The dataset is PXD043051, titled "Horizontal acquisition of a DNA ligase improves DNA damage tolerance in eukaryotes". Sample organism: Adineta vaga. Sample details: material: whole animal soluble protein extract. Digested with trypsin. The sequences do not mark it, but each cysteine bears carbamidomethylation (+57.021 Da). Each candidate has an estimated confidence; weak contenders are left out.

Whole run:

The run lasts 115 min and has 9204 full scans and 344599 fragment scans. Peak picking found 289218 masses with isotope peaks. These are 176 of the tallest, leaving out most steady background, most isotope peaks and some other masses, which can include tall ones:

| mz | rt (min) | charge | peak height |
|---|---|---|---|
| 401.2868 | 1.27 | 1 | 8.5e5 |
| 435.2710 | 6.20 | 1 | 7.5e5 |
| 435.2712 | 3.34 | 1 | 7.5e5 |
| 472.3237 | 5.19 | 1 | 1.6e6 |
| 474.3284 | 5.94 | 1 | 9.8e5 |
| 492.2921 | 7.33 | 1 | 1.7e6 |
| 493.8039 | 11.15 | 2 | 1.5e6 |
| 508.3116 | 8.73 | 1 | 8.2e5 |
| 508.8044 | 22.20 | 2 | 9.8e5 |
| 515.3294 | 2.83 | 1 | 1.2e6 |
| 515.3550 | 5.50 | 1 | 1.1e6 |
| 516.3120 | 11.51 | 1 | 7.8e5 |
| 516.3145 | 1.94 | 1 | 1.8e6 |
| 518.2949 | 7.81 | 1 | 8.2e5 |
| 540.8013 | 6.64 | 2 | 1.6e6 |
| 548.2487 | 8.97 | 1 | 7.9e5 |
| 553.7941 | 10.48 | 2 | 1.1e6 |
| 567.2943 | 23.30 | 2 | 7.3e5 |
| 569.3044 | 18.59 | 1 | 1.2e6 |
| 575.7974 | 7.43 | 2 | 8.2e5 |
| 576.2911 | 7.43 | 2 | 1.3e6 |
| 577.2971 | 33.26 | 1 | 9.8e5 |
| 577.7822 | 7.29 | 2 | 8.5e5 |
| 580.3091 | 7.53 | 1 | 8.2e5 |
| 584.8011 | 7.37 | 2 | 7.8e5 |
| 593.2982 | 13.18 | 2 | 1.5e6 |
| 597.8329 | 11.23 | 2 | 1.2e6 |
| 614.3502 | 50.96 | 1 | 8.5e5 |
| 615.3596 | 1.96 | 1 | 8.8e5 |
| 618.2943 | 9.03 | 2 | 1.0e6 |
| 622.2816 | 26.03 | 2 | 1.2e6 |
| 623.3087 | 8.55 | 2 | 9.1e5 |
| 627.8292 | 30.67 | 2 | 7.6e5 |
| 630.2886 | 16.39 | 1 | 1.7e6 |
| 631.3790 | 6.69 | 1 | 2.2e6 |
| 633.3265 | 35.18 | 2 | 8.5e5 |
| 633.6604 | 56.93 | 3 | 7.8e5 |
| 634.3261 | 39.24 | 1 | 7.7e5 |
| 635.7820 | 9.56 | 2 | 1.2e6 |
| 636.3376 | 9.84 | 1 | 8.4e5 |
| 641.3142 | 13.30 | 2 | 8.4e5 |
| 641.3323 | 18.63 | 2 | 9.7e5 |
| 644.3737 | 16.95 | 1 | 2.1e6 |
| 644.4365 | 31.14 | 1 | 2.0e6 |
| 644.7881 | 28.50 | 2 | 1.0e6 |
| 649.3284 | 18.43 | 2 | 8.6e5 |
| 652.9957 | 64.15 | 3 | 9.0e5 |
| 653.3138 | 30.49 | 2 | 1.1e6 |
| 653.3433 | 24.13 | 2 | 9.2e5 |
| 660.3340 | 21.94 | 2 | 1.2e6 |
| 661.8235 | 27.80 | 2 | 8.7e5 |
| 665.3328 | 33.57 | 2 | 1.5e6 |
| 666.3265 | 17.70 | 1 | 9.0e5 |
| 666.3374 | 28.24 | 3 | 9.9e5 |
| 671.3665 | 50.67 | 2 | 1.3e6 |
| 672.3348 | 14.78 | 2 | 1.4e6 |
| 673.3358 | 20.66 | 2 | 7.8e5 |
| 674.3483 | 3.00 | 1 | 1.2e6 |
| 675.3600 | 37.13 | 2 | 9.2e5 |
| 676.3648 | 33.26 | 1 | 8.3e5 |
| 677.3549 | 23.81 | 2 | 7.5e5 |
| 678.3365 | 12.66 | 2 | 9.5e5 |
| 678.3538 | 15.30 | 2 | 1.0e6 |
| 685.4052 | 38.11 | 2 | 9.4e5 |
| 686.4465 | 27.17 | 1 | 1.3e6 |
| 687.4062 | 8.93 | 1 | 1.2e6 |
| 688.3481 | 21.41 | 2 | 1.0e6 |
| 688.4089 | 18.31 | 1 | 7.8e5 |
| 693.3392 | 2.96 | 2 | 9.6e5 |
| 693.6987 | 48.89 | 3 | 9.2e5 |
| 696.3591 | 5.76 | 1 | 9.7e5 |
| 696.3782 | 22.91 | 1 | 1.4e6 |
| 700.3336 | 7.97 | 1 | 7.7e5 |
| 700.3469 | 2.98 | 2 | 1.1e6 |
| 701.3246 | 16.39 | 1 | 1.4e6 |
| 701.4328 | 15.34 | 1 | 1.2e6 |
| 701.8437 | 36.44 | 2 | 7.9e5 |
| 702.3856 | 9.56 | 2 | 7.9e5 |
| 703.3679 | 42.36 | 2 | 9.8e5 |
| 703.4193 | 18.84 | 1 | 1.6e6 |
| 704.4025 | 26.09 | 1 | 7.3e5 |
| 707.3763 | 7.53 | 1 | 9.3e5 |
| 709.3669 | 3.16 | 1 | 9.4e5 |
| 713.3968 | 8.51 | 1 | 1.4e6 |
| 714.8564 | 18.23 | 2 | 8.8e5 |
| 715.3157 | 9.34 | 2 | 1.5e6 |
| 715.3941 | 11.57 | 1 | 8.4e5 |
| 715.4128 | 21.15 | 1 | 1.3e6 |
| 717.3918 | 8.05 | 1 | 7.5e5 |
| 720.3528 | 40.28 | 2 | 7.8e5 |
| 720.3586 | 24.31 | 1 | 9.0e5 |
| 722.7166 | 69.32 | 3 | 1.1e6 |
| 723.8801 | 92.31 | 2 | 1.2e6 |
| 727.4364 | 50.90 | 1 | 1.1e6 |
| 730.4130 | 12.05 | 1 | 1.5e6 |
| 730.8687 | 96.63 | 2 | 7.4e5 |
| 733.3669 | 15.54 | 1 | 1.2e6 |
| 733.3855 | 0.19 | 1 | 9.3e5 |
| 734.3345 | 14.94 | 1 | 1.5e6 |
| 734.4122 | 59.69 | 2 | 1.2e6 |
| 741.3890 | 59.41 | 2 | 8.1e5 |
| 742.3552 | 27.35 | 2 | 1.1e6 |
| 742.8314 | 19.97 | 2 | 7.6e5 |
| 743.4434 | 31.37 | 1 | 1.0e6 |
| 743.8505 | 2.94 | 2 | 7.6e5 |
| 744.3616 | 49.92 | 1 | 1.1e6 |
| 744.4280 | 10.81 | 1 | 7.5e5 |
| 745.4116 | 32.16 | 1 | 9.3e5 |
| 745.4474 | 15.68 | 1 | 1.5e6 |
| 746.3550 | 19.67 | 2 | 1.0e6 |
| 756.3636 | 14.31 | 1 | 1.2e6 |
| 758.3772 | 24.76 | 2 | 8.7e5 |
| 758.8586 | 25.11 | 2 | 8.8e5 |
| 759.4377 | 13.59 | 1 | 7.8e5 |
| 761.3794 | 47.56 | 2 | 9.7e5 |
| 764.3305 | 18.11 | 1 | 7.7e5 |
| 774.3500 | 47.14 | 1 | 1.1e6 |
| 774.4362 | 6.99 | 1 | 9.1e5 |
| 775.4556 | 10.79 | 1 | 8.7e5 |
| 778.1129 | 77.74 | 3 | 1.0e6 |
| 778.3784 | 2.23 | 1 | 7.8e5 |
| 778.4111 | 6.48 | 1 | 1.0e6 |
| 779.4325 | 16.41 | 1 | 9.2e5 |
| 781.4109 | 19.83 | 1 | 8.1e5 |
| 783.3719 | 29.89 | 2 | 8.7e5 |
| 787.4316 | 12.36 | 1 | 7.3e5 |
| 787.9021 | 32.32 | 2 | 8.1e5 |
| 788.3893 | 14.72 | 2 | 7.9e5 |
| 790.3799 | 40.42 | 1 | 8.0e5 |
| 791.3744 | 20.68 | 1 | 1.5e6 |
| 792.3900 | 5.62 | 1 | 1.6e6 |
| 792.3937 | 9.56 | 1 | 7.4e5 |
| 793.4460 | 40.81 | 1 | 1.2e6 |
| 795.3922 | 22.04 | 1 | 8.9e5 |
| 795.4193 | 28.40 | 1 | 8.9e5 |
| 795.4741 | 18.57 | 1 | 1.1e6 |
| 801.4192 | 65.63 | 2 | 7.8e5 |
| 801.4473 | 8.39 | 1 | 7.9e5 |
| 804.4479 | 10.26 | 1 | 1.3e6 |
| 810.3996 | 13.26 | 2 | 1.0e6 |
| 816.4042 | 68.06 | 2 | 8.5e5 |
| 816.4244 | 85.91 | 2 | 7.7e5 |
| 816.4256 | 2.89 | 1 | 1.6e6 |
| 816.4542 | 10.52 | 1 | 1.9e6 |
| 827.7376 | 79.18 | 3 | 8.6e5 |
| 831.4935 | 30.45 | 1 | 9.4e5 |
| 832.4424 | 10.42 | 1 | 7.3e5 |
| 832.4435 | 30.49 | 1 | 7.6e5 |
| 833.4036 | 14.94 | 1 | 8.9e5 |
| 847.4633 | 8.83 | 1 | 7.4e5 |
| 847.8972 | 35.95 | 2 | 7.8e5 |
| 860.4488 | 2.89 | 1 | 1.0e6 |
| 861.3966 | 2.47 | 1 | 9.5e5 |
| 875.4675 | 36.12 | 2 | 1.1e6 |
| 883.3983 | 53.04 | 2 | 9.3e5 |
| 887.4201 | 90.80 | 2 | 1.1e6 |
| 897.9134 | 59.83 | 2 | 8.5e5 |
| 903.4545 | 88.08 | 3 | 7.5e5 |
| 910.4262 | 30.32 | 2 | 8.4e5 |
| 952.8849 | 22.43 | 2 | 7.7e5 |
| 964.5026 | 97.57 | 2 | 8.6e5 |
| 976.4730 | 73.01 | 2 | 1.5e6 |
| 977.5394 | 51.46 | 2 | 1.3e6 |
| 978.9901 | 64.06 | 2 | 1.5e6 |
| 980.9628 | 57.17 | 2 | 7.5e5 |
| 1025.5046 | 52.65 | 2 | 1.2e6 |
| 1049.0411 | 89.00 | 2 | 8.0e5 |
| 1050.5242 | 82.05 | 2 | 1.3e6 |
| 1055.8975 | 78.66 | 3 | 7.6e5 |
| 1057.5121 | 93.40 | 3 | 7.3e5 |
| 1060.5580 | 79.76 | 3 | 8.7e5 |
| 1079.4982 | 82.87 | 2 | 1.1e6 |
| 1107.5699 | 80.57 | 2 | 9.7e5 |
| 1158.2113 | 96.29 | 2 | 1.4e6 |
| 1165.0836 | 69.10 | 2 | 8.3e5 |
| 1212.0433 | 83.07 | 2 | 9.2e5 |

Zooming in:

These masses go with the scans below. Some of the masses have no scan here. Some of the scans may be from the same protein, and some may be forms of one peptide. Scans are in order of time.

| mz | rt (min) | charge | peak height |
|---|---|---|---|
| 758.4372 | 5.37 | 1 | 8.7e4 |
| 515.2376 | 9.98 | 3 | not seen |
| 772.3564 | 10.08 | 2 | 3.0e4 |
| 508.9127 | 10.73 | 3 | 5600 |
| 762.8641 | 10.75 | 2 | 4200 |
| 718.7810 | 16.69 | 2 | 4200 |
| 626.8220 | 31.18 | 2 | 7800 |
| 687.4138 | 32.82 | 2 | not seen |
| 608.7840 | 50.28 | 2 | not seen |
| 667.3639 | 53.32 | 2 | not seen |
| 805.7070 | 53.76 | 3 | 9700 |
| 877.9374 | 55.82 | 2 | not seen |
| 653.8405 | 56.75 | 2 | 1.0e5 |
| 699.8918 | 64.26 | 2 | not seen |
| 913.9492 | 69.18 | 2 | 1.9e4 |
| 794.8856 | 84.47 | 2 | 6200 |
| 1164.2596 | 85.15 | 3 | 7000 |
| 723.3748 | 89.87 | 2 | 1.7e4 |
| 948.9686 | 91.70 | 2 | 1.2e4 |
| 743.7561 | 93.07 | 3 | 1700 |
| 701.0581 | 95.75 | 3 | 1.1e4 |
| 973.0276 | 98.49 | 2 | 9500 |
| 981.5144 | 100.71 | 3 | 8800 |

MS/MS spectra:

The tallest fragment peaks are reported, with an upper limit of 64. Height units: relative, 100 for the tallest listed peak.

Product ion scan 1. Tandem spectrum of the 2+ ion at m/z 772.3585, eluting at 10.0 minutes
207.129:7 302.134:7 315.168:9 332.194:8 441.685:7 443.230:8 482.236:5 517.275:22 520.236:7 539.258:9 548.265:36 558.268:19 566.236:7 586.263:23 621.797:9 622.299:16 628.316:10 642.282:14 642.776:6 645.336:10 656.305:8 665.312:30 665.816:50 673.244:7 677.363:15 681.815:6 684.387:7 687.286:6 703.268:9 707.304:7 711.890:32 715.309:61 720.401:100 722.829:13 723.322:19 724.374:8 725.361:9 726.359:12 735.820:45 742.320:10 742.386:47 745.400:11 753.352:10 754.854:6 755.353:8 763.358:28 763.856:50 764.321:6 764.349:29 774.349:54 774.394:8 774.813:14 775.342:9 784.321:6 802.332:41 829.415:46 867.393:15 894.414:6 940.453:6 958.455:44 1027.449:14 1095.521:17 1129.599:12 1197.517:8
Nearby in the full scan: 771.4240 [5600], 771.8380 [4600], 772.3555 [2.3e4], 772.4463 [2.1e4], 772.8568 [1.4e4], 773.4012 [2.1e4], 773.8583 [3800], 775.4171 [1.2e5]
Fragment matches:
b3+ 302.134
y3-NH3+ 315.168
y3+ 332.194
y4-NH3+ 443.230
y5+ 517.275
y10-H2O++ 539.258
y10++ 548.265
a5+ 558.268
b5+ 586.263
y11++ 621.797
y6+ 645.336
y12-H2O++ 656.305
y12++ 665.312
b6+ 715.309
y13++ 722.829
y7-NH3+ 725.361
y7+ 742.386
parent-H2O++ 763.358
parent-NH3++ 763.856
a7+ 774.349
b7-H2O+ 784.321
b7+ 802.332
y8+ 829.415
y9-H2O+ 940.453
y9+ 958.455
b9+ 1027.449
y10+ 1095.521
Hits: {"VDSFHESPQGQQGK": "99%"}

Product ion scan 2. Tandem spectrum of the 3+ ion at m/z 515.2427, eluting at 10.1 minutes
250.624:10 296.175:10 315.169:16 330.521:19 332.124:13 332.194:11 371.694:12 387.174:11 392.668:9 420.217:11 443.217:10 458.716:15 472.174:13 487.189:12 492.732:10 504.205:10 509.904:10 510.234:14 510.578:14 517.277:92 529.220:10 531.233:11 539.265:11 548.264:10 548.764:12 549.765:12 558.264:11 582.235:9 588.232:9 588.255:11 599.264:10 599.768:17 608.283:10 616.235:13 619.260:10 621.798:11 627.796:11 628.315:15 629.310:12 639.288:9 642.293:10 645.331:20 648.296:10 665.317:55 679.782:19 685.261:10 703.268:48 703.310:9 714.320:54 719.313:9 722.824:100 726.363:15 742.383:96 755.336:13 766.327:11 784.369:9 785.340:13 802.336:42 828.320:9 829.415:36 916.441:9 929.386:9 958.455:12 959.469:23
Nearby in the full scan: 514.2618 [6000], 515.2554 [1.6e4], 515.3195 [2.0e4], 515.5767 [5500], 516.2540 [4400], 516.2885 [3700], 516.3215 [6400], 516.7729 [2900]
Same neutral mass as scan 1, in a different charge state and at about the same time. Shared peaks include scan 1's y6+, y7+, y8+, y9+, y10++, y11++, y12++ and y13++.
Fragment matches:
y5-NH3++ 250.624
y3-NH3+ 315.169
y3+ 332.194
y7++ 371.694
b7-H2O++ 392.668
y4-NH3+ 443.217
y5+ 517.277
y10-H2O++ 539.265
y10++ 548.264
y10++ iso1 548.764
y11++ 621.798
y6-NH3+ 628.315
y6+ 645.331
y12++ 665.317
y13-NH3++ 714.320
y13++ 722.824
y7+ 742.383
b7+ 802.336
y8+ 829.415
y9+ 958.455
Hits: {"VDSFHESPQGQQGK": "99%"}

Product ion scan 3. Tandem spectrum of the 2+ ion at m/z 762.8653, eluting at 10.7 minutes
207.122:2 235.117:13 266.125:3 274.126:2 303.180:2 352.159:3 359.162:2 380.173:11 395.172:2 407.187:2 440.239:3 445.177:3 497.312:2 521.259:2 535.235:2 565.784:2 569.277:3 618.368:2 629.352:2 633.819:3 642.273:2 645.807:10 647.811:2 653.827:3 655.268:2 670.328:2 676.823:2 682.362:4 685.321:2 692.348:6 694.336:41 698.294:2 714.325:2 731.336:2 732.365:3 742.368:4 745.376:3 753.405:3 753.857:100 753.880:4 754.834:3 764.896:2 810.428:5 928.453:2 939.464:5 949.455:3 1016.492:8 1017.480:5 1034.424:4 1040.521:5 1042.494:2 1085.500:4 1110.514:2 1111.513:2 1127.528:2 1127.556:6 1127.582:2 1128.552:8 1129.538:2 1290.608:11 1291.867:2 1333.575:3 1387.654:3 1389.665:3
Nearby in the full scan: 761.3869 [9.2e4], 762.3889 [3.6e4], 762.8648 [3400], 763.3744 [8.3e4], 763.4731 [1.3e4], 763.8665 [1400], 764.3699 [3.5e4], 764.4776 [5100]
Fragment matches:
a2+ 207.122
b2+ 235.117
int(HQ) 266.125
y2+ 303.180
b3-H2O+ 380.173
y3+ 440.239
y4+ 569.277
y10++ 645.807
y5+ 682.362
y11-H2O++ 685.321
y11++ 694.336
parent-H2O++ 753.857
y6+ 810.428
y7+ 939.464
y8+ 1040.521
b9+ 1085.500
y9-NH3+ 1110.514
y9-NH3+ iso1 1111.513
y9+ 1127.556
y9+ iso1 1128.552
y10+ 1290.608
b11-NH3+ 1333.575
y11+ 1387.654
Hits: {"HPYSTEQLEHQR": "99%"}

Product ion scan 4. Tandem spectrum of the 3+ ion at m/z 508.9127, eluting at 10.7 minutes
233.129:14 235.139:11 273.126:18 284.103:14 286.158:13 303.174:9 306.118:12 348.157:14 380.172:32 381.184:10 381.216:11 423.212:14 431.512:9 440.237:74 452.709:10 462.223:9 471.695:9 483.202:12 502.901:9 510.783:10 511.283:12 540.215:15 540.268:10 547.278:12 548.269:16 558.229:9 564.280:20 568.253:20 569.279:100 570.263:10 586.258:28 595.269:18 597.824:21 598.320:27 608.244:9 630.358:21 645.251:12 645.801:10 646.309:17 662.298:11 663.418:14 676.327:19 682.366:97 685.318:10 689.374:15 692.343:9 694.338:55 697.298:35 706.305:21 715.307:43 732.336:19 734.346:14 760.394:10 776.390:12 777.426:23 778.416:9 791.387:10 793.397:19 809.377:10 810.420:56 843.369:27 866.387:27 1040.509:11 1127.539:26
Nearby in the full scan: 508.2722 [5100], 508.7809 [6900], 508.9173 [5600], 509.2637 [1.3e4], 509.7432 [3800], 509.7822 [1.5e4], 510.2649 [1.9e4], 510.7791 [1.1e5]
Same neutral mass as scan 3, in a different charge state and at about the same time. The peaks in common include that scan's y3+, y4+, y5+, y6+, y8+, y9+, y10++ and y11++.
Fragment matches:
y2+ 303.174
int(PYS) 348.157
b3-H2O+ 380.172
y3-NH3+ 423.212
y3+ 440.237
parent-H2O+++ 502.901
y9++ 564.280
b5-H2O+ 568.253
y4+ 569.279
b5+ 586.258
y10++ 645.801
y5+ 682.366
y11-H2O++ 685.318
y11++ 694.338
b6-H2O+ 697.298
int(PYSTEQ) 706.305
b6+ 715.307
y6-NH3+ 793.397
y6+ 810.420
b7+ 843.369
y8+ 1040.509
y9+ 1127.539
Hits: {"HPYSTEQLEHQR": "99%"}

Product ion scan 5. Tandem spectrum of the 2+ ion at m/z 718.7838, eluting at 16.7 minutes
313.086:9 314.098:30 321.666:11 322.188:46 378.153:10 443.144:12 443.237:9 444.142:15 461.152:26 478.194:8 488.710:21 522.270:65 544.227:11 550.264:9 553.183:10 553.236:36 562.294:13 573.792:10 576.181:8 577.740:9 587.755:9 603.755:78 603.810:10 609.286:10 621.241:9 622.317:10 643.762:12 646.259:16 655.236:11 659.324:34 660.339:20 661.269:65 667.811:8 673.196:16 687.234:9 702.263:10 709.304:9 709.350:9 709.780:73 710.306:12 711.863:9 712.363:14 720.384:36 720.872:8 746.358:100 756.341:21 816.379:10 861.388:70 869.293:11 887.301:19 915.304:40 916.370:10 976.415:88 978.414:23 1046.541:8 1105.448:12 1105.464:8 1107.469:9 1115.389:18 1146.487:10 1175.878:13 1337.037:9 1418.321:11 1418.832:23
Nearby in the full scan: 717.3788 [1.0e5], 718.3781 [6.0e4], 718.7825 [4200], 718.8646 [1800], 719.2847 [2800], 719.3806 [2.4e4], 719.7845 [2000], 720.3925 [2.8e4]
Fragment matches:
b3-H2O+ 314.098
y2+ 322.188
b4-H2O+ 443.144
b4+ 461.152
y8++ 488.710
y4+ 522.270
y9-H2O++ 544.227
y9++ 553.236
b5+ 576.181
y10++ 603.755
y5+ 659.324
y11++ 661.269
b6-H2O+ 673.196
parent-H2O++ 709.780
y6+ 746.358
y7+ 861.388
a8+ 887.301
b8+ 915.304
y8+ 976.415
y9+ 1105.448
b10+ 1115.389
Hits: {"DDTEDDSHAEFR": "99%"}

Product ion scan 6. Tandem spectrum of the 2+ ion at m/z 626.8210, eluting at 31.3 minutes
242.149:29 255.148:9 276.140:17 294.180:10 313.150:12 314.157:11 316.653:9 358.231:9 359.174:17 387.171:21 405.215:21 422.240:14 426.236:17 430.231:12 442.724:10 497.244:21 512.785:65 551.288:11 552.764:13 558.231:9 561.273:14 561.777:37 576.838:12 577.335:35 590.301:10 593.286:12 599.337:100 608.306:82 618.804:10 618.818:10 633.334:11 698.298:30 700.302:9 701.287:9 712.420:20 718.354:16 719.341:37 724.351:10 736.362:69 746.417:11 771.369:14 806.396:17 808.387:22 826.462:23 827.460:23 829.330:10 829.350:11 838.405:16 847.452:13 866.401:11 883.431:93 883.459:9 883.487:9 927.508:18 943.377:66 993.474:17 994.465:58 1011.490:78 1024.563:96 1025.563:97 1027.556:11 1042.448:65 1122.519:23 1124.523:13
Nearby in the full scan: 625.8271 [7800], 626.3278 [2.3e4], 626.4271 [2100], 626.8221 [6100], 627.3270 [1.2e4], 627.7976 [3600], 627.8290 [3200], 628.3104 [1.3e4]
Fragment matches:
b2+ 242.149
y2+ 294.180
y8-H2O++ 497.244
y4+ 551.288
y9-H2O++ 561.273
y5-H2O+ 590.301
y5+ 608.306
y6-H2O+ 718.354
y6-NH3+ 719.341
y6+ 736.362
y7-NH3+ 866.401
y7+ 883.431
y8-H2O+ 993.474
y8-NH3+ 994.465
y8+ 1011.490
y9-NH3+ 1122.519
Hits: {"LQQFQGE[Methyl]NFK": "20%", "LQQFQGENFK[Methyl]": "10%", "another sequence or form": "70%"}

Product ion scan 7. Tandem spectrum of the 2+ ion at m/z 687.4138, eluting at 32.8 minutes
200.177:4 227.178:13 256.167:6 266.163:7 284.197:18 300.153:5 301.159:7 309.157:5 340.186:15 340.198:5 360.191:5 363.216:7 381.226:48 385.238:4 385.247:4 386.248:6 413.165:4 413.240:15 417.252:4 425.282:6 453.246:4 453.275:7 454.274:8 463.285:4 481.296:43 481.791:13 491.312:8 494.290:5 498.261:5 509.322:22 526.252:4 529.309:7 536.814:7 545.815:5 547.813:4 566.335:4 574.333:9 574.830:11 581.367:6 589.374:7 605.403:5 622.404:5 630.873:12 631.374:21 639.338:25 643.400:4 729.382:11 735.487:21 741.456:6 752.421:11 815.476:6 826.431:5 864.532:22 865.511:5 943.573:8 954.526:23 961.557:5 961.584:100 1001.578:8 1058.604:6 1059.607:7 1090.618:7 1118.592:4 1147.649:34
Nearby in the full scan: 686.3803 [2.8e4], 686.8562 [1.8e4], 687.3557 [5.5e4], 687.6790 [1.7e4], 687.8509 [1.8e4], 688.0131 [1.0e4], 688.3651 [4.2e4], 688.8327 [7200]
Fragment matches:
b2+ 227.178
y2-H2O+ 266.163
b3+ 284.197
int(LGE) 300.153
int(PEL) 340.186
y3-H2O+ 363.216
y3+ 381.226
a4+ 385.247
int(GEPE) 413.165
b4+ 413.240
int(PELI) 453.275
y8++ 481.296
y4-H2O+ 491.312
y4+ 509.322
y9++ 545.815
y10++ 574.333
y10++ iso1 574.830
int(PELIK) 581.367
y5+ 622.404
y11++ 630.873
b6+ 639.338
y6+ 735.487
b7+ 752.421
y7+ 864.532
b8+ 865.511
y8-H2O+ 943.573
y8+ 961.584
y9+ 1090.618
y10+ 1147.649
Hits: {"ILGEPELIKPHK": "99%"}

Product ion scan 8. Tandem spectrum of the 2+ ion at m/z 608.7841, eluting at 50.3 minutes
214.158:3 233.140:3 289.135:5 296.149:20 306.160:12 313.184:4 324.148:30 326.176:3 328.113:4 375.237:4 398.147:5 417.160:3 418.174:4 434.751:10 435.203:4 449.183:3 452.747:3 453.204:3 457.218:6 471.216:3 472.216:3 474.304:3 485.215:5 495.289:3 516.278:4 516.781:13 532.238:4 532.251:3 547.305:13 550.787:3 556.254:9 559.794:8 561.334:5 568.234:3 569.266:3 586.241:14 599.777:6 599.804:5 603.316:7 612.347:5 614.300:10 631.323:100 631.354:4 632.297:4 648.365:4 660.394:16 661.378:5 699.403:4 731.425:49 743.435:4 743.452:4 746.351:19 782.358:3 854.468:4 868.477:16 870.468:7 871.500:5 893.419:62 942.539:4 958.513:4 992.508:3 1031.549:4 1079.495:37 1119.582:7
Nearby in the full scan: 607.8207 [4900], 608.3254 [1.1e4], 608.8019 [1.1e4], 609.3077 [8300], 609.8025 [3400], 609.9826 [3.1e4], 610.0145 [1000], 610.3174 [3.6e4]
Fragment matches:
y2-NH3+ 289.135
a2+ 296.149
y2+ 306.160
b2+ 324.148
y3-NH3+ 418.174
y3+ 435.203
int(WFD) 449.183
b3-H2O+ 453.204
b3+ 471.216
b4-H2O+ 568.234
b4+ 586.241
parent-H2O++ 599.777
y5-NH3+ 614.300
y5+ 631.323
y6+ 746.351
b6+ 782.358
y7+ 893.419
y8+ 1079.495
Hits: {"HWFDPVEMR": "99%"}

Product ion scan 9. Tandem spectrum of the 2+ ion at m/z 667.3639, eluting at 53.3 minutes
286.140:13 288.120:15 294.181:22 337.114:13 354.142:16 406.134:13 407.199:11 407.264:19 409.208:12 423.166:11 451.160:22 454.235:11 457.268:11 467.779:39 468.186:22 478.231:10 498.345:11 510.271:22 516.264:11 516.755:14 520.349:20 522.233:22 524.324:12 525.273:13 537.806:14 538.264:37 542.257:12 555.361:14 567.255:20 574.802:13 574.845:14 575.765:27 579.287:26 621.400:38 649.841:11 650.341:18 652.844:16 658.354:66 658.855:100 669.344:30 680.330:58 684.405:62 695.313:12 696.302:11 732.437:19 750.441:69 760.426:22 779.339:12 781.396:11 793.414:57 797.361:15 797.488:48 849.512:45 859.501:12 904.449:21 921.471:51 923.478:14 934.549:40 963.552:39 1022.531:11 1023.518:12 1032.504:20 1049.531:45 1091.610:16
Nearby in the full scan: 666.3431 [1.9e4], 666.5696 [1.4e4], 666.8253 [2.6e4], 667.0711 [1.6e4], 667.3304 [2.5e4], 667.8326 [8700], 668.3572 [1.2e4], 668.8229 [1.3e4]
Fragment matches:
y2+ 294.181
b3-NH3+ 354.142
y3+ 407.264
int(ETLL) 457.268
b4-NH3+ 468.186
y4+ 520.349
b5-NH3+ 567.255
y5+ 621.400
parent-H2O++ 658.354
parent-H2O++ iso1 658.855
b6-H2O+ 695.313
y6-H2O+ 732.437
y6+ 750.441
y7+ 849.512
y8+ 963.552
b9-H2O+ 1022.531
b9-NH3+ 1023.518
y9+ 1091.610
Hits: {"QNQNVETLLFK": "99%"}

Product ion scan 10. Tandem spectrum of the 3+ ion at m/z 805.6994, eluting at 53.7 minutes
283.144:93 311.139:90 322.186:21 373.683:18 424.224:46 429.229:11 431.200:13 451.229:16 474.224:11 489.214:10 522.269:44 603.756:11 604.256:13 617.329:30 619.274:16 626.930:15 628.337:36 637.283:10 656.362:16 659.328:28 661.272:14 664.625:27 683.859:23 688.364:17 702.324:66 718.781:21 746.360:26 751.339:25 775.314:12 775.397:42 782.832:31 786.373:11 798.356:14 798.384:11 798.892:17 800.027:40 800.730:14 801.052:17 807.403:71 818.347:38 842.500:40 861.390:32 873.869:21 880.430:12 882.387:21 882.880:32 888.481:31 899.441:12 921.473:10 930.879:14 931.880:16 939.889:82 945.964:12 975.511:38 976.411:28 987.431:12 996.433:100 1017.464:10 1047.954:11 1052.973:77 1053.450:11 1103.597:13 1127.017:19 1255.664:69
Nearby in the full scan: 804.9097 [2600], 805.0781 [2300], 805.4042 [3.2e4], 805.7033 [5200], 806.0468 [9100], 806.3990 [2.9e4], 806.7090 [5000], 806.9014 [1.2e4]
Relative to scan 5, the neutral mass is about 978.52 Da heavier. Recurring here: scan 5's y2+, y4+, y5+, y6+, y7+, y8+, y10++ and y11++.
Fragment matches:
a2+ 283.144
b2+ 311.139
y2+ 322.186
y6++ 373.683
b3+ 424.224
y7++ 431.200
y3+ 451.229
y4+ 522.269
y10++ 603.756
y10++ iso1 604.256
y5+ 659.328
y11++ 661.272
y17+++ 664.625
y18+++ 702.324
y12++ 718.781
y6+ 746.360
y19+++ 751.339
y13++ 782.832
parent-NH3+++ 800.027
y14++ 818.347
y7+ 861.390
y15-NH3++ 873.869
y15++ 882.387
y16-H2O++ 930.879
y16++ 939.889
y8+ 976.411
y17-H2O++ 987.431
y17++ 996.433
y18++ 1052.973
Hits: {"YFILDQAKDDTEDDSHAEFR": "99%"}

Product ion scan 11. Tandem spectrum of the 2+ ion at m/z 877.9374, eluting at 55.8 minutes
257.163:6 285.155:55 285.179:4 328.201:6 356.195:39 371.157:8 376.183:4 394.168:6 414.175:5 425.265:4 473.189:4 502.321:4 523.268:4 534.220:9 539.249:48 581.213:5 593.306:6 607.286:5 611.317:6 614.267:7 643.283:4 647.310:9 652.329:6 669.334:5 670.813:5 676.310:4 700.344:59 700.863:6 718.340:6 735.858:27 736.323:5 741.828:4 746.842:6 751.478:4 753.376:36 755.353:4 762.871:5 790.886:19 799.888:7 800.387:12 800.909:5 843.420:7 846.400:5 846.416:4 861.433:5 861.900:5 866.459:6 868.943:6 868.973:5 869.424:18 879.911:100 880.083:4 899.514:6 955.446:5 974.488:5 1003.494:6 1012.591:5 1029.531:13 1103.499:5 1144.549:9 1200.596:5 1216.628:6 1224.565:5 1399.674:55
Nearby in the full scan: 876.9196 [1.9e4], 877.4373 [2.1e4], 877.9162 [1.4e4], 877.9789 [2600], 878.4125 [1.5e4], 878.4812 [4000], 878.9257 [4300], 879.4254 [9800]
Fragment matches:
a3+ 257.163
b3+ 285.155
a4+ 328.201
b4+ 356.195
int(PSAD) 371.157
y3+ 376.183
int(PSADY) 534.220
y4+ 539.249
b7-H2O+ 593.306
b7+ 611.317
y5+ 652.329
y12++ 700.344
y13++ 735.858
y6+ 753.376
y14-H2O++ 790.886
y14++ 799.888
y14++ iso1 800.387
y7+ 866.459
parent-H2O++ 868.943
parent-NH3++ 869.424
y8+ 1029.531
y9+ 1144.549
b12+ 1216.628
y12+ 1399.674
Hits: {"GVQAPSADYLTIYDNK": "99%"}

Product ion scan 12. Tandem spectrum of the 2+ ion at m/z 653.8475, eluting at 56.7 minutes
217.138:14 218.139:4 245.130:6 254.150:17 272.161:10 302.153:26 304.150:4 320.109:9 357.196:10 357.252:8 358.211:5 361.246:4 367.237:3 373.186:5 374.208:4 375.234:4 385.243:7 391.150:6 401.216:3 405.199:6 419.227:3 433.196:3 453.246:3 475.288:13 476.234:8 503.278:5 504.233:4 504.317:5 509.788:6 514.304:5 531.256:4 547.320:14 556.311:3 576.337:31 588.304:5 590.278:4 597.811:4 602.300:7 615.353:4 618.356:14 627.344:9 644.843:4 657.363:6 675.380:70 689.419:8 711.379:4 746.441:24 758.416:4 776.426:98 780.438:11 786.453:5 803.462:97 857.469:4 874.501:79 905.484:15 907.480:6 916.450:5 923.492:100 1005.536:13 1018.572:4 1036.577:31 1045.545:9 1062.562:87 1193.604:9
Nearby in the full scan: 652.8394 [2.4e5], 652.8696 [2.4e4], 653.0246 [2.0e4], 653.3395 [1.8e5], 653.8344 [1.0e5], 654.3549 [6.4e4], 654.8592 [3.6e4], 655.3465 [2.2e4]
Fragment matches:
a2+ 217.138
a2+ iso1 218.139
b2+ 245.130
b3+ 302.153
int(MGM) 320.109
y3+ 361.246
int(MGMA) 391.150
a4+ 405.199
b4+ 433.196
y4+ 475.288
a5+ 476.234
y10++ 503.278
b5+ 504.233
y5+ 576.337
y12-H2O++ 588.304
parent-H2O++ 644.843
y6+ 689.419
y7+ 746.441
y8+ 803.462
y9-NH3+ 857.469
y9+ 874.501
y10+ 1005.536
y11-NH3+ 1045.545
y11+ 1062.562
y12+ 1193.604
Hits: {"LMGMAGGLTNLTK": "99%"}
Likely interfering peptide: GTILFTGATASLR, charge 2, m/z 654.37; its peaks: b3+ 272.161, y3+ 375.234, b4+ 385.243, y5+ 547.320, y6+ 618.356, y7+ 675.380, y8+ 776.426, y9+ 923.492, y10+ 1036.577

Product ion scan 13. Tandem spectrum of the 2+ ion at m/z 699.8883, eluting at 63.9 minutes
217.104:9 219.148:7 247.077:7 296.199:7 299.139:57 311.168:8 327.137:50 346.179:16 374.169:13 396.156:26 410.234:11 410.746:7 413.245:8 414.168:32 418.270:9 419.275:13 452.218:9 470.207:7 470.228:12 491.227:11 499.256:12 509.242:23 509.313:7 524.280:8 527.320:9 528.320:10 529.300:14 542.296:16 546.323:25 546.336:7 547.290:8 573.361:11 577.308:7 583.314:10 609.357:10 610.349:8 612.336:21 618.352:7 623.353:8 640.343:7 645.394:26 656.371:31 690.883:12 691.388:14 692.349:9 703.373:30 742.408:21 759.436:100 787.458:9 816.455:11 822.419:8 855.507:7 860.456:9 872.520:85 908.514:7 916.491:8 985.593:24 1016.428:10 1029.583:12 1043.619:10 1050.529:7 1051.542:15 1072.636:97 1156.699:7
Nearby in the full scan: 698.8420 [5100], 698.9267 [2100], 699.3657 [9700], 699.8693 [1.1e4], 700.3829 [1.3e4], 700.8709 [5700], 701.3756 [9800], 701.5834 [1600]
Fragment matches:
a2+ 299.139
b2+ 327.137
b3-H2O+ 396.156
b3+ 414.168
y4+ 418.270
b4-H2O+ 509.242
y5-H2O+ 528.320
y5-NH3+ 529.300
y5+ 546.323
y11-H2O++ 609.357
a5+ 612.336
y11++ 618.352
b5+ 640.343
y6+ 645.394
parent-H2O++ 690.883
parent-H2O++ iso1 691.388
y7-NH3+ 742.408
y7+ 759.436
y8-NH3+ 855.507
y8+ 872.520
y9+ 985.593
b9-H2O+ 1050.529
y10+ 1072.636
Hits: {"YYSLLNVQSIAK": "99%"}

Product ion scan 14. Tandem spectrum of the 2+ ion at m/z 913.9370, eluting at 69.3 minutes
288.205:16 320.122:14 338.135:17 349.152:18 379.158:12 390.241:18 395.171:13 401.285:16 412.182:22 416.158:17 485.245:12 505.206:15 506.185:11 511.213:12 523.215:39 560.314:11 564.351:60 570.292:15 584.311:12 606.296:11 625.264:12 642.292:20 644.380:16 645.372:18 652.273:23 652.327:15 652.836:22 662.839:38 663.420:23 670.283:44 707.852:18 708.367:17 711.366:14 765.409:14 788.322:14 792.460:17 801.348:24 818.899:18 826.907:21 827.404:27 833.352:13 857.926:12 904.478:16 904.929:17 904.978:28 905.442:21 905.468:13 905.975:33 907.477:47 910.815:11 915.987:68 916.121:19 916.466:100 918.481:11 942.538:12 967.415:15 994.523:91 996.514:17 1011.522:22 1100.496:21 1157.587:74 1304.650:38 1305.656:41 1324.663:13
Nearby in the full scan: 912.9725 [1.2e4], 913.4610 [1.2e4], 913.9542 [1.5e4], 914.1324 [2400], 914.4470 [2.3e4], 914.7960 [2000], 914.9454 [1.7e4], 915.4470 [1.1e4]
Fragment matches:
y2+ 288.205
b3-H2O+ 320.122
b3+ 338.135
int(YGQ) 349.152
int(YII) 390.241
y3+ 401.285
b5-H2O+ 505.206
b5-NH3+ 506.185
b5+ 523.215
y4+ 564.351
y9-H2O++ 570.292
a6+ 642.292
b6-H2O+ 652.273
y10++ 652.836
y5+ 663.420
b6+ 670.283
y11-H2O++ 707.852
y6+ 792.460
y13++ 826.907
y13++ iso1 827.404
b7+ 833.352
parent-H2O++ 904.929
y7+ 907.477
y8+ 994.523
y9+ 1157.587
y10+ 1304.650
y10+ iso1 1305.656
Hits: {"SSYGQFYSDEVYIIR": "99%"}

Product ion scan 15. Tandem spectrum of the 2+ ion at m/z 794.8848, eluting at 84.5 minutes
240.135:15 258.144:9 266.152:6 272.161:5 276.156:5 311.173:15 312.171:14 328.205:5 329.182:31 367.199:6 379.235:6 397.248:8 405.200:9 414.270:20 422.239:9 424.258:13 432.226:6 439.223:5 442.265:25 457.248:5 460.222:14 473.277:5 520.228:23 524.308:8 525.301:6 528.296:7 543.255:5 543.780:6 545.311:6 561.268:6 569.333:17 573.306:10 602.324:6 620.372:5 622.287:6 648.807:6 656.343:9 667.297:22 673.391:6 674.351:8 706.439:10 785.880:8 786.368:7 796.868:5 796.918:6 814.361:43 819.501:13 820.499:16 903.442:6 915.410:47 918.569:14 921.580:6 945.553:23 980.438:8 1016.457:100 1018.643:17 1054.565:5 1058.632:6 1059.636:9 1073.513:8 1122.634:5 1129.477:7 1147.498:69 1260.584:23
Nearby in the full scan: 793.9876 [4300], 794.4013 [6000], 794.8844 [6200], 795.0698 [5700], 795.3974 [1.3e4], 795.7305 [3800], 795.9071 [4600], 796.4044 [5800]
Fragment matches:
b3-H2O+ 240.135
b3+ 258.144
int(ISA) 272.161
y2+ 276.156
b4-H2O+ 311.173
b4+ 329.182
y3+ 405.200
a5+ 414.270
b5-H2O+ 424.258
b5+ 442.265
y4+ 520.228
b6-CH4SO+ 525.301
y10-NH3++ 622.287
y5+ 667.297
parent-H2O++ 785.880
parent-NH3++ 786.368
y6+ 814.361
y9-H2O+ 1129.477
y9+ 1147.498
y10+ 1260.584
Hits: {"GISALM[Oxidation]SVFFDEEK": "99%"}

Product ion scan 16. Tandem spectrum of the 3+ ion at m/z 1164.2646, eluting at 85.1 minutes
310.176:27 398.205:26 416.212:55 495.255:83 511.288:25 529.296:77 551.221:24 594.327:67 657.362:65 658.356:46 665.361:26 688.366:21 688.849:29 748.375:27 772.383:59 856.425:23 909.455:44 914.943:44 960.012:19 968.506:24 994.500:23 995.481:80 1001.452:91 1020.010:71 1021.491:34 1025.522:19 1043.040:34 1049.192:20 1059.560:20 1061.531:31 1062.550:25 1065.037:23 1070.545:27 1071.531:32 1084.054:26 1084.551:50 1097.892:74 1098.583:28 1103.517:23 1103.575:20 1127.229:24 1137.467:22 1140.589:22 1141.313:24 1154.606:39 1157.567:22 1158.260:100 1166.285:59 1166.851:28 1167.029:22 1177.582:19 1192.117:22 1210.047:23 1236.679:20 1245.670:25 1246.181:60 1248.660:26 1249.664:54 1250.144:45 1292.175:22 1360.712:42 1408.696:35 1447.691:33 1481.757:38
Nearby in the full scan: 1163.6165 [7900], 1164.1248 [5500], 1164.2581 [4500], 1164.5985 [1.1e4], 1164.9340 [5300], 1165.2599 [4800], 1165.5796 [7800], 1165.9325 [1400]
Fragment matches:
y2+ 310.176
b4-H2O+ 398.205
b4+ 416.212
y4+ 495.255
b5-H2O+ 511.288
b5+ 529.296
y5+ 594.327
b6+ 657.362
y6+ 665.361
b7+ 772.383
b18++ 968.506
b9+ 1001.452
Hits: {"LSQSLQDNDPLLKPIGDTFATVGLSDPAVNAYK via the M+3 peak": "85%", "another sequence or form": "15%"}

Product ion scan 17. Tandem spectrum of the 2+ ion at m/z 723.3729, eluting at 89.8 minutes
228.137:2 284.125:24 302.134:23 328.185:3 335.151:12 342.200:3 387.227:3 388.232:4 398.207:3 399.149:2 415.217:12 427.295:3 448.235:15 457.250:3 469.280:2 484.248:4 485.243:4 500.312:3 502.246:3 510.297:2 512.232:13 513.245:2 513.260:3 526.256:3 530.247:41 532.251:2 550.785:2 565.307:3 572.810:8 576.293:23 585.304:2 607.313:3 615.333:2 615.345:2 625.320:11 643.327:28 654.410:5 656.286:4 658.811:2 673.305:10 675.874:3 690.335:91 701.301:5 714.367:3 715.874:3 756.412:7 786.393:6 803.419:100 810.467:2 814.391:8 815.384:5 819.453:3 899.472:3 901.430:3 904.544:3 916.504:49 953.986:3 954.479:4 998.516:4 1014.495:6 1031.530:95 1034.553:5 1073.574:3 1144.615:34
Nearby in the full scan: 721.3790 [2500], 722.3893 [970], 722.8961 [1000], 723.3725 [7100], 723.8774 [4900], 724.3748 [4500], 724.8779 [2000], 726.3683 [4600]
Fragment matches: none made
Hits: no confident match

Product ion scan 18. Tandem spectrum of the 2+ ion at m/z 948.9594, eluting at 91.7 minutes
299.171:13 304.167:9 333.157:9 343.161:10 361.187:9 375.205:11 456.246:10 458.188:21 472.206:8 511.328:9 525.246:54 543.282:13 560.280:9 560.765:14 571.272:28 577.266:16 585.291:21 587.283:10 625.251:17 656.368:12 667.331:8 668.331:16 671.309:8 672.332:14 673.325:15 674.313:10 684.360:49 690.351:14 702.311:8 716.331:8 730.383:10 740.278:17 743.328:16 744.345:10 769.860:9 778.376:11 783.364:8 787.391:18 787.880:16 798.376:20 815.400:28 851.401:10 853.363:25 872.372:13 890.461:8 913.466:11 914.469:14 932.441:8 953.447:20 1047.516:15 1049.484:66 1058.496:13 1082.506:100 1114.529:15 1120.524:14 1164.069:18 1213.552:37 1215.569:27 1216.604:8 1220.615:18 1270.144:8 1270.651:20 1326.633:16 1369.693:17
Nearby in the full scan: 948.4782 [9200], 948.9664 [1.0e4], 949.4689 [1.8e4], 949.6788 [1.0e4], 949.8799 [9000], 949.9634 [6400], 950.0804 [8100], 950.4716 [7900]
Fragment matches:
b3+ 343.161
int(NDLL) 456.246
b4+ 458.188
int(ENDL) 472.206
b5+ 571.272
b6-NH3+ 667.331
b6+ 684.360
y5+ 743.328
b7-NH3+ 798.376
b7+ 815.400
y6+ 872.372
y8+ 1082.506
y9+ 1213.552
y10+ 1326.633
Hits: {"VENDLLMPLENFCFR": "99%"}

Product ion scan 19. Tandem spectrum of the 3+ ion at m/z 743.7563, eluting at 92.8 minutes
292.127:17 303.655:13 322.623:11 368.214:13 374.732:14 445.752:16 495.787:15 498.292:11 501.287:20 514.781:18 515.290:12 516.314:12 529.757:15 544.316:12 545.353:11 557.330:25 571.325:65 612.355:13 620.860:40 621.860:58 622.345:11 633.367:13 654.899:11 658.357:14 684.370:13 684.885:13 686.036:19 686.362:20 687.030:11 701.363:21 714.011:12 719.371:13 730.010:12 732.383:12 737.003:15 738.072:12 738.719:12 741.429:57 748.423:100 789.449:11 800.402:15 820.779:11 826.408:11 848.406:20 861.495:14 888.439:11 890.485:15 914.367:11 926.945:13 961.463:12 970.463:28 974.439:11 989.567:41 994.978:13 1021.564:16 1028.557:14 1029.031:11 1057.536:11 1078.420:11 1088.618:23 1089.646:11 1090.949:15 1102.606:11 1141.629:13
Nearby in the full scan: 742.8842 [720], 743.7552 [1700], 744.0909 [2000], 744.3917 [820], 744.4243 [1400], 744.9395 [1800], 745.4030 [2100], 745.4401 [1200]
Fragment matches:
b8++ 514.781
b9++ 571.325
b10++ 620.860
y5-H2O+ 633.367
b5+ 658.357
b11++ 684.885
parent-NH3+++ 738.072
b12++ 741.429
y6+ 748.423
y7+ 861.495
y15-H2O++ 890.485
y8+ 989.567
b8+ 1028.557
y9+ 1088.618
b9+ 1141.629
Hits: {"KRFPELEQLVQLPLDYLK": "90%"}

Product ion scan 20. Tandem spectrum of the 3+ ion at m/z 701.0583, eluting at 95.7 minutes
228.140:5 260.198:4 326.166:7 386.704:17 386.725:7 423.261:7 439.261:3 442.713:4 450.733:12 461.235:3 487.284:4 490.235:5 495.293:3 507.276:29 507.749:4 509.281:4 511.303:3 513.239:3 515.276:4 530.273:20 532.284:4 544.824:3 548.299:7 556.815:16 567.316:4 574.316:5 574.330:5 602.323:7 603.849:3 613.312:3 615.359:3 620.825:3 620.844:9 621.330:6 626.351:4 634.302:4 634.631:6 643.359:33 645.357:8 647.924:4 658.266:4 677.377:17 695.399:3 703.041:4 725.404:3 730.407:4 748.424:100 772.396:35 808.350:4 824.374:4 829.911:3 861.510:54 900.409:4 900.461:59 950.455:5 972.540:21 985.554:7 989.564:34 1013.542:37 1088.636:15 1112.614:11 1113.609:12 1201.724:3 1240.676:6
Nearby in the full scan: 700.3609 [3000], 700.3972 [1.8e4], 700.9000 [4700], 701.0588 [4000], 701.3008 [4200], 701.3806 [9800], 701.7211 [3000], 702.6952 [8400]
Relative to scan 19, this peptide measures about 128.09 Da lighter. Recurring here: scan 19's y6+, y7+, y8+ and y9+. Shifted by that mass, divided by the ion's charge: scan 19's b5+ to 530.273 (b4+ here), b8+ to 900.461 (b7+ here), b8++ to 450.733 (b7++ here), b9+ to 1013.542 (b8+ here), b9++ to 507.276 (b8++ here).
Fragment matches:
y2+ 260.198
b6++ 386.704
y3+ 423.261
b7++ 450.733
y8++ 495.293
b8++ 507.276
b4-NH3+ 513.239
b4+ 530.273
y9++ 544.824
b9-NH3++ 548.299
b9++ 556.815
int(PLDYL) 602.323
a5+ 615.359
b10++ 620.844
b5+ 643.359
b11++ 677.377
y6-H2O+ 730.407
y6+ 748.424
b6+ 772.396
y7+ 861.510
b7+ 900.461
y8-NH3+ 972.540
a8+ 985.554
y8+ 989.564
b8+ 1013.542
y9+ 1088.636
b9+ 1112.614
b9+ iso1 1113.609
y10+ 1201.724
b10+ 1240.676
Hits: {"RFPELEQLVQLPLDYLK": "99%"}

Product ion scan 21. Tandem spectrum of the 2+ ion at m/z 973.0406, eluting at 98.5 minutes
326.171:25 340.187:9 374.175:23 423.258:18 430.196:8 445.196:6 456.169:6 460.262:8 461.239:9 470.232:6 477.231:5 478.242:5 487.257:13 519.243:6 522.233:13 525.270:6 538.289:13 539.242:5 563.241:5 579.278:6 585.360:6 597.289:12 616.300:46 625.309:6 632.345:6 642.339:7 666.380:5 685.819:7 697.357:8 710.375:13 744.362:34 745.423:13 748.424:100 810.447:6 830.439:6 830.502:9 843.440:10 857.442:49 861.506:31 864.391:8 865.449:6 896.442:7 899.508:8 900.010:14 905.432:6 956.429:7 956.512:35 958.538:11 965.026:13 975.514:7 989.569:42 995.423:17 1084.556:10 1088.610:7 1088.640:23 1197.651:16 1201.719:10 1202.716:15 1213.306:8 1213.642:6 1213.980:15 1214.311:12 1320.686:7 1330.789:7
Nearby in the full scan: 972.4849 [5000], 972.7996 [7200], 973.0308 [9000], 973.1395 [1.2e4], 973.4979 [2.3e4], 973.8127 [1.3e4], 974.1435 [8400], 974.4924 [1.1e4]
Compared with scan 20, the neutral mass is about 156.09 Da lighter. The peaks in common include scan 20's y3+, y6+, y7+, y8+, y9+ and y10+. Shifted by that mass: that scan's b6+ to 616.300 (b5+ here), b7+ to 744.362 (b6+ here), b8+ to 857.442 (b7+ here), b9+ to 956.512 (b8+ here).
Fragment matches:
int(PLD) 326.171
int(PEL) 340.187
b3+ 374.175
y3+ 423.258
b4+ 487.257
y4+ 538.289
int(PELEQ) 597.289
b5+ 616.300
int(PELEQL) 710.375
b6+ 744.362
y6+ 748.424
b7+ 857.442
y7+ 861.506
y15++ 899.508
y15++ iso1 900.010
b8+ 956.512
y8+ 989.569
b9+ 1084.556
y9+ 1088.640
b10+ 1197.651
y10+ 1201.719
y10+ iso1 1202.716
Hits: {"FPELEQLVQLPLDYLK": "99%"}

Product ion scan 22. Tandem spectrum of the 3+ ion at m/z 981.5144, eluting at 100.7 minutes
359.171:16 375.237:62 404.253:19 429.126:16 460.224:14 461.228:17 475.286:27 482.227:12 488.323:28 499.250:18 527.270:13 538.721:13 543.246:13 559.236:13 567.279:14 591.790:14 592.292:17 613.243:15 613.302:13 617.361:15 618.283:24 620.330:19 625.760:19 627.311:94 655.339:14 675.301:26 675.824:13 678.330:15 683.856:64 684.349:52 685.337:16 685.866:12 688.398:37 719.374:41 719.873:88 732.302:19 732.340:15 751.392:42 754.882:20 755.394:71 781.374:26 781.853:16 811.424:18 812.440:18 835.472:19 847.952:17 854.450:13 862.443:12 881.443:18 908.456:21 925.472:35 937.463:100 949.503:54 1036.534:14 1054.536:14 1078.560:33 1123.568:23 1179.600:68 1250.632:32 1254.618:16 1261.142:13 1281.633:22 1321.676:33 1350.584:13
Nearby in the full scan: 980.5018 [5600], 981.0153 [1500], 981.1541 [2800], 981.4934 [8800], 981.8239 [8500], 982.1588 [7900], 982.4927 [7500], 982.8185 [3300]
Fragment matches:
y3+ 375.237
b5-NH3+ 482.227
y4+ 488.323
b5+ 499.250
b6+ 613.302
y5+ 617.361
y6+ 688.398
y7+ 835.472
b9+ 854.450
b10-NH3+ 908.456
b10+ 925.472
y8+ 949.503
y20-NH3++ 1036.534
y9+ 1078.560
y10+ 1179.600
y11+ 1250.632
y12+ 1321.676
Hits: {"AQIGENAGLAQEALAALAATENFAEISLR": "99%"}

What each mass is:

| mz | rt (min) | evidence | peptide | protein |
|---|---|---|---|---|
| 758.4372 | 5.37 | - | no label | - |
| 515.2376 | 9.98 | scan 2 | VDSFHESPQGQQGK | U4/U6 small nuclear ribonucleoprotein Prp31 (A0A814K4L9) |
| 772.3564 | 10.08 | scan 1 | VDSFHESPQGQQGK | U4/U6 small nuclear ribonucleoprotein Prp31 (A0A814K4L9) |
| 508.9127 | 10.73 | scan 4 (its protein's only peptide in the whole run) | HPYSTEQLEHQR | Uncharacterized protein (A0A813UNZ7) (rests on one peptide) |
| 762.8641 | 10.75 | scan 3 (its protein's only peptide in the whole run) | HPYSTEQLEHQR | Uncharacterized protein (A0A813UNZ7) (rests on one peptide) |
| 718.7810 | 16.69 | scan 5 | DDTEDDSHAEFR | HP domain-containing protein (A0A814IK48) |
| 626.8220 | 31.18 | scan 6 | LQQFQGE[Methyl]NFK (only a guess) | Anaphase-promoting complex subunit 4 WD40 domain-containing protein (A0A814M4D6), if the peptide is right |
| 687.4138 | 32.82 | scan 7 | ILGEPELIKPHK | HP domain-containing protein (A0A814IK48) |
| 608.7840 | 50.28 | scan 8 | HWFDPVEMR | HP domain-containing protein (A0A814IK48) |
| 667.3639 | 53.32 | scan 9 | QNQNVETLLFK | HP domain-containing protein (A0A814IK48) |
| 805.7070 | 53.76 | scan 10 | YFILDQAKDDTEDDSHAEFR | HP domain-containing protein (A0A814IK48) |
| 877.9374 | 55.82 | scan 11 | GVQAPSADYLTIYDNK | Anaphase-promoting complex subunit 4 WD40 domain-containing protein (A0A814M4D6) |
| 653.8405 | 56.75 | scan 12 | LMGMAGGLTNLTK | U4/U6 small nuclear ribonucleoprotein Prp31 (A0A814K4L9) |
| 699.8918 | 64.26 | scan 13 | YYSLLNVQSIAK | HP domain-containing protein (A0A814IK48) |
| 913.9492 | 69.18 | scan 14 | SSYGQFYSDEVYIIR | HP domain-containing protein (A0A814IK48) |
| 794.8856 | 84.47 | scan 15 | GISALM[Oxidation]SVFFDEEK | HP domain-containing protein (A0A814IK48) |
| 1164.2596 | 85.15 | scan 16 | LSQSLQDNDPLLKPIGDTFATVGLSDPAVNAYK via the M+3 peak | Anaphase-promoting complex subunit 4 WD40 domain-containing protein (A0A814M4D6) |
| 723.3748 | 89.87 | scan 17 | no label | - |
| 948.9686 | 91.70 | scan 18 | VENDLLMPLENFCFR | HP domain-containing protein (A0A814IK48) |
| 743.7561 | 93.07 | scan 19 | KRFPELEQLVQLPLDYLK | U4/U6 small nuclear ribonucleoprotein Prp31 (A0A814K4L9) |
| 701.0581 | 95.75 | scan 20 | RFPELEQLVQLPLDYLK | U4/U6 small nuclear ribonucleoprotein Prp31 (A0A814K4L9) |
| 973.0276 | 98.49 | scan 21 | FPELEQLVQLPLDYLK | U4/U6 small nuclear ribonucleoprotein Prp31 (A0A814K4L9) |
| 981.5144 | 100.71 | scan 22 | AQIGENAGLAQEALAALAATENFAEISLR | HP domain-containing protein (A0A814IK48) |

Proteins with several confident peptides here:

- Scans 1, 2, 12, 19, 20 and 21: 5 peptides of U4/U6 small nuclear ribonucleoprotein Prp31 (OKA104_LOCUS30970, A0A814K4L9, Adineta steineri). These scans cover residues 120-137, 231-243 and 305-318 of its 501 residues.
- Scans 5, 7, 8, 9, 10, 13, 14, 15, 18 and 22: 10 peptides of HP domain-containing protein (EDS130_LOCUS16123, A0A814IK48, Adineta ricciae). These scans cover residues 1606-1617, 1791-1819, 1911-1930, 1965-1979, 2064-2074, 2143-2151, 2176-2190, 2231-2244 and 2392-2403 of its 2630 residues.
- Scans 11 and 16: 2 peptides of Anaphase-promoting complex subunit 4 WD40 domain-containing protein (XAT740_LOCUS16892, A0A814M4D6, Adineta ricciae). These scans cover residues 643-658 and 836-868 of its 1354 residues. Scan 6 may belong here too.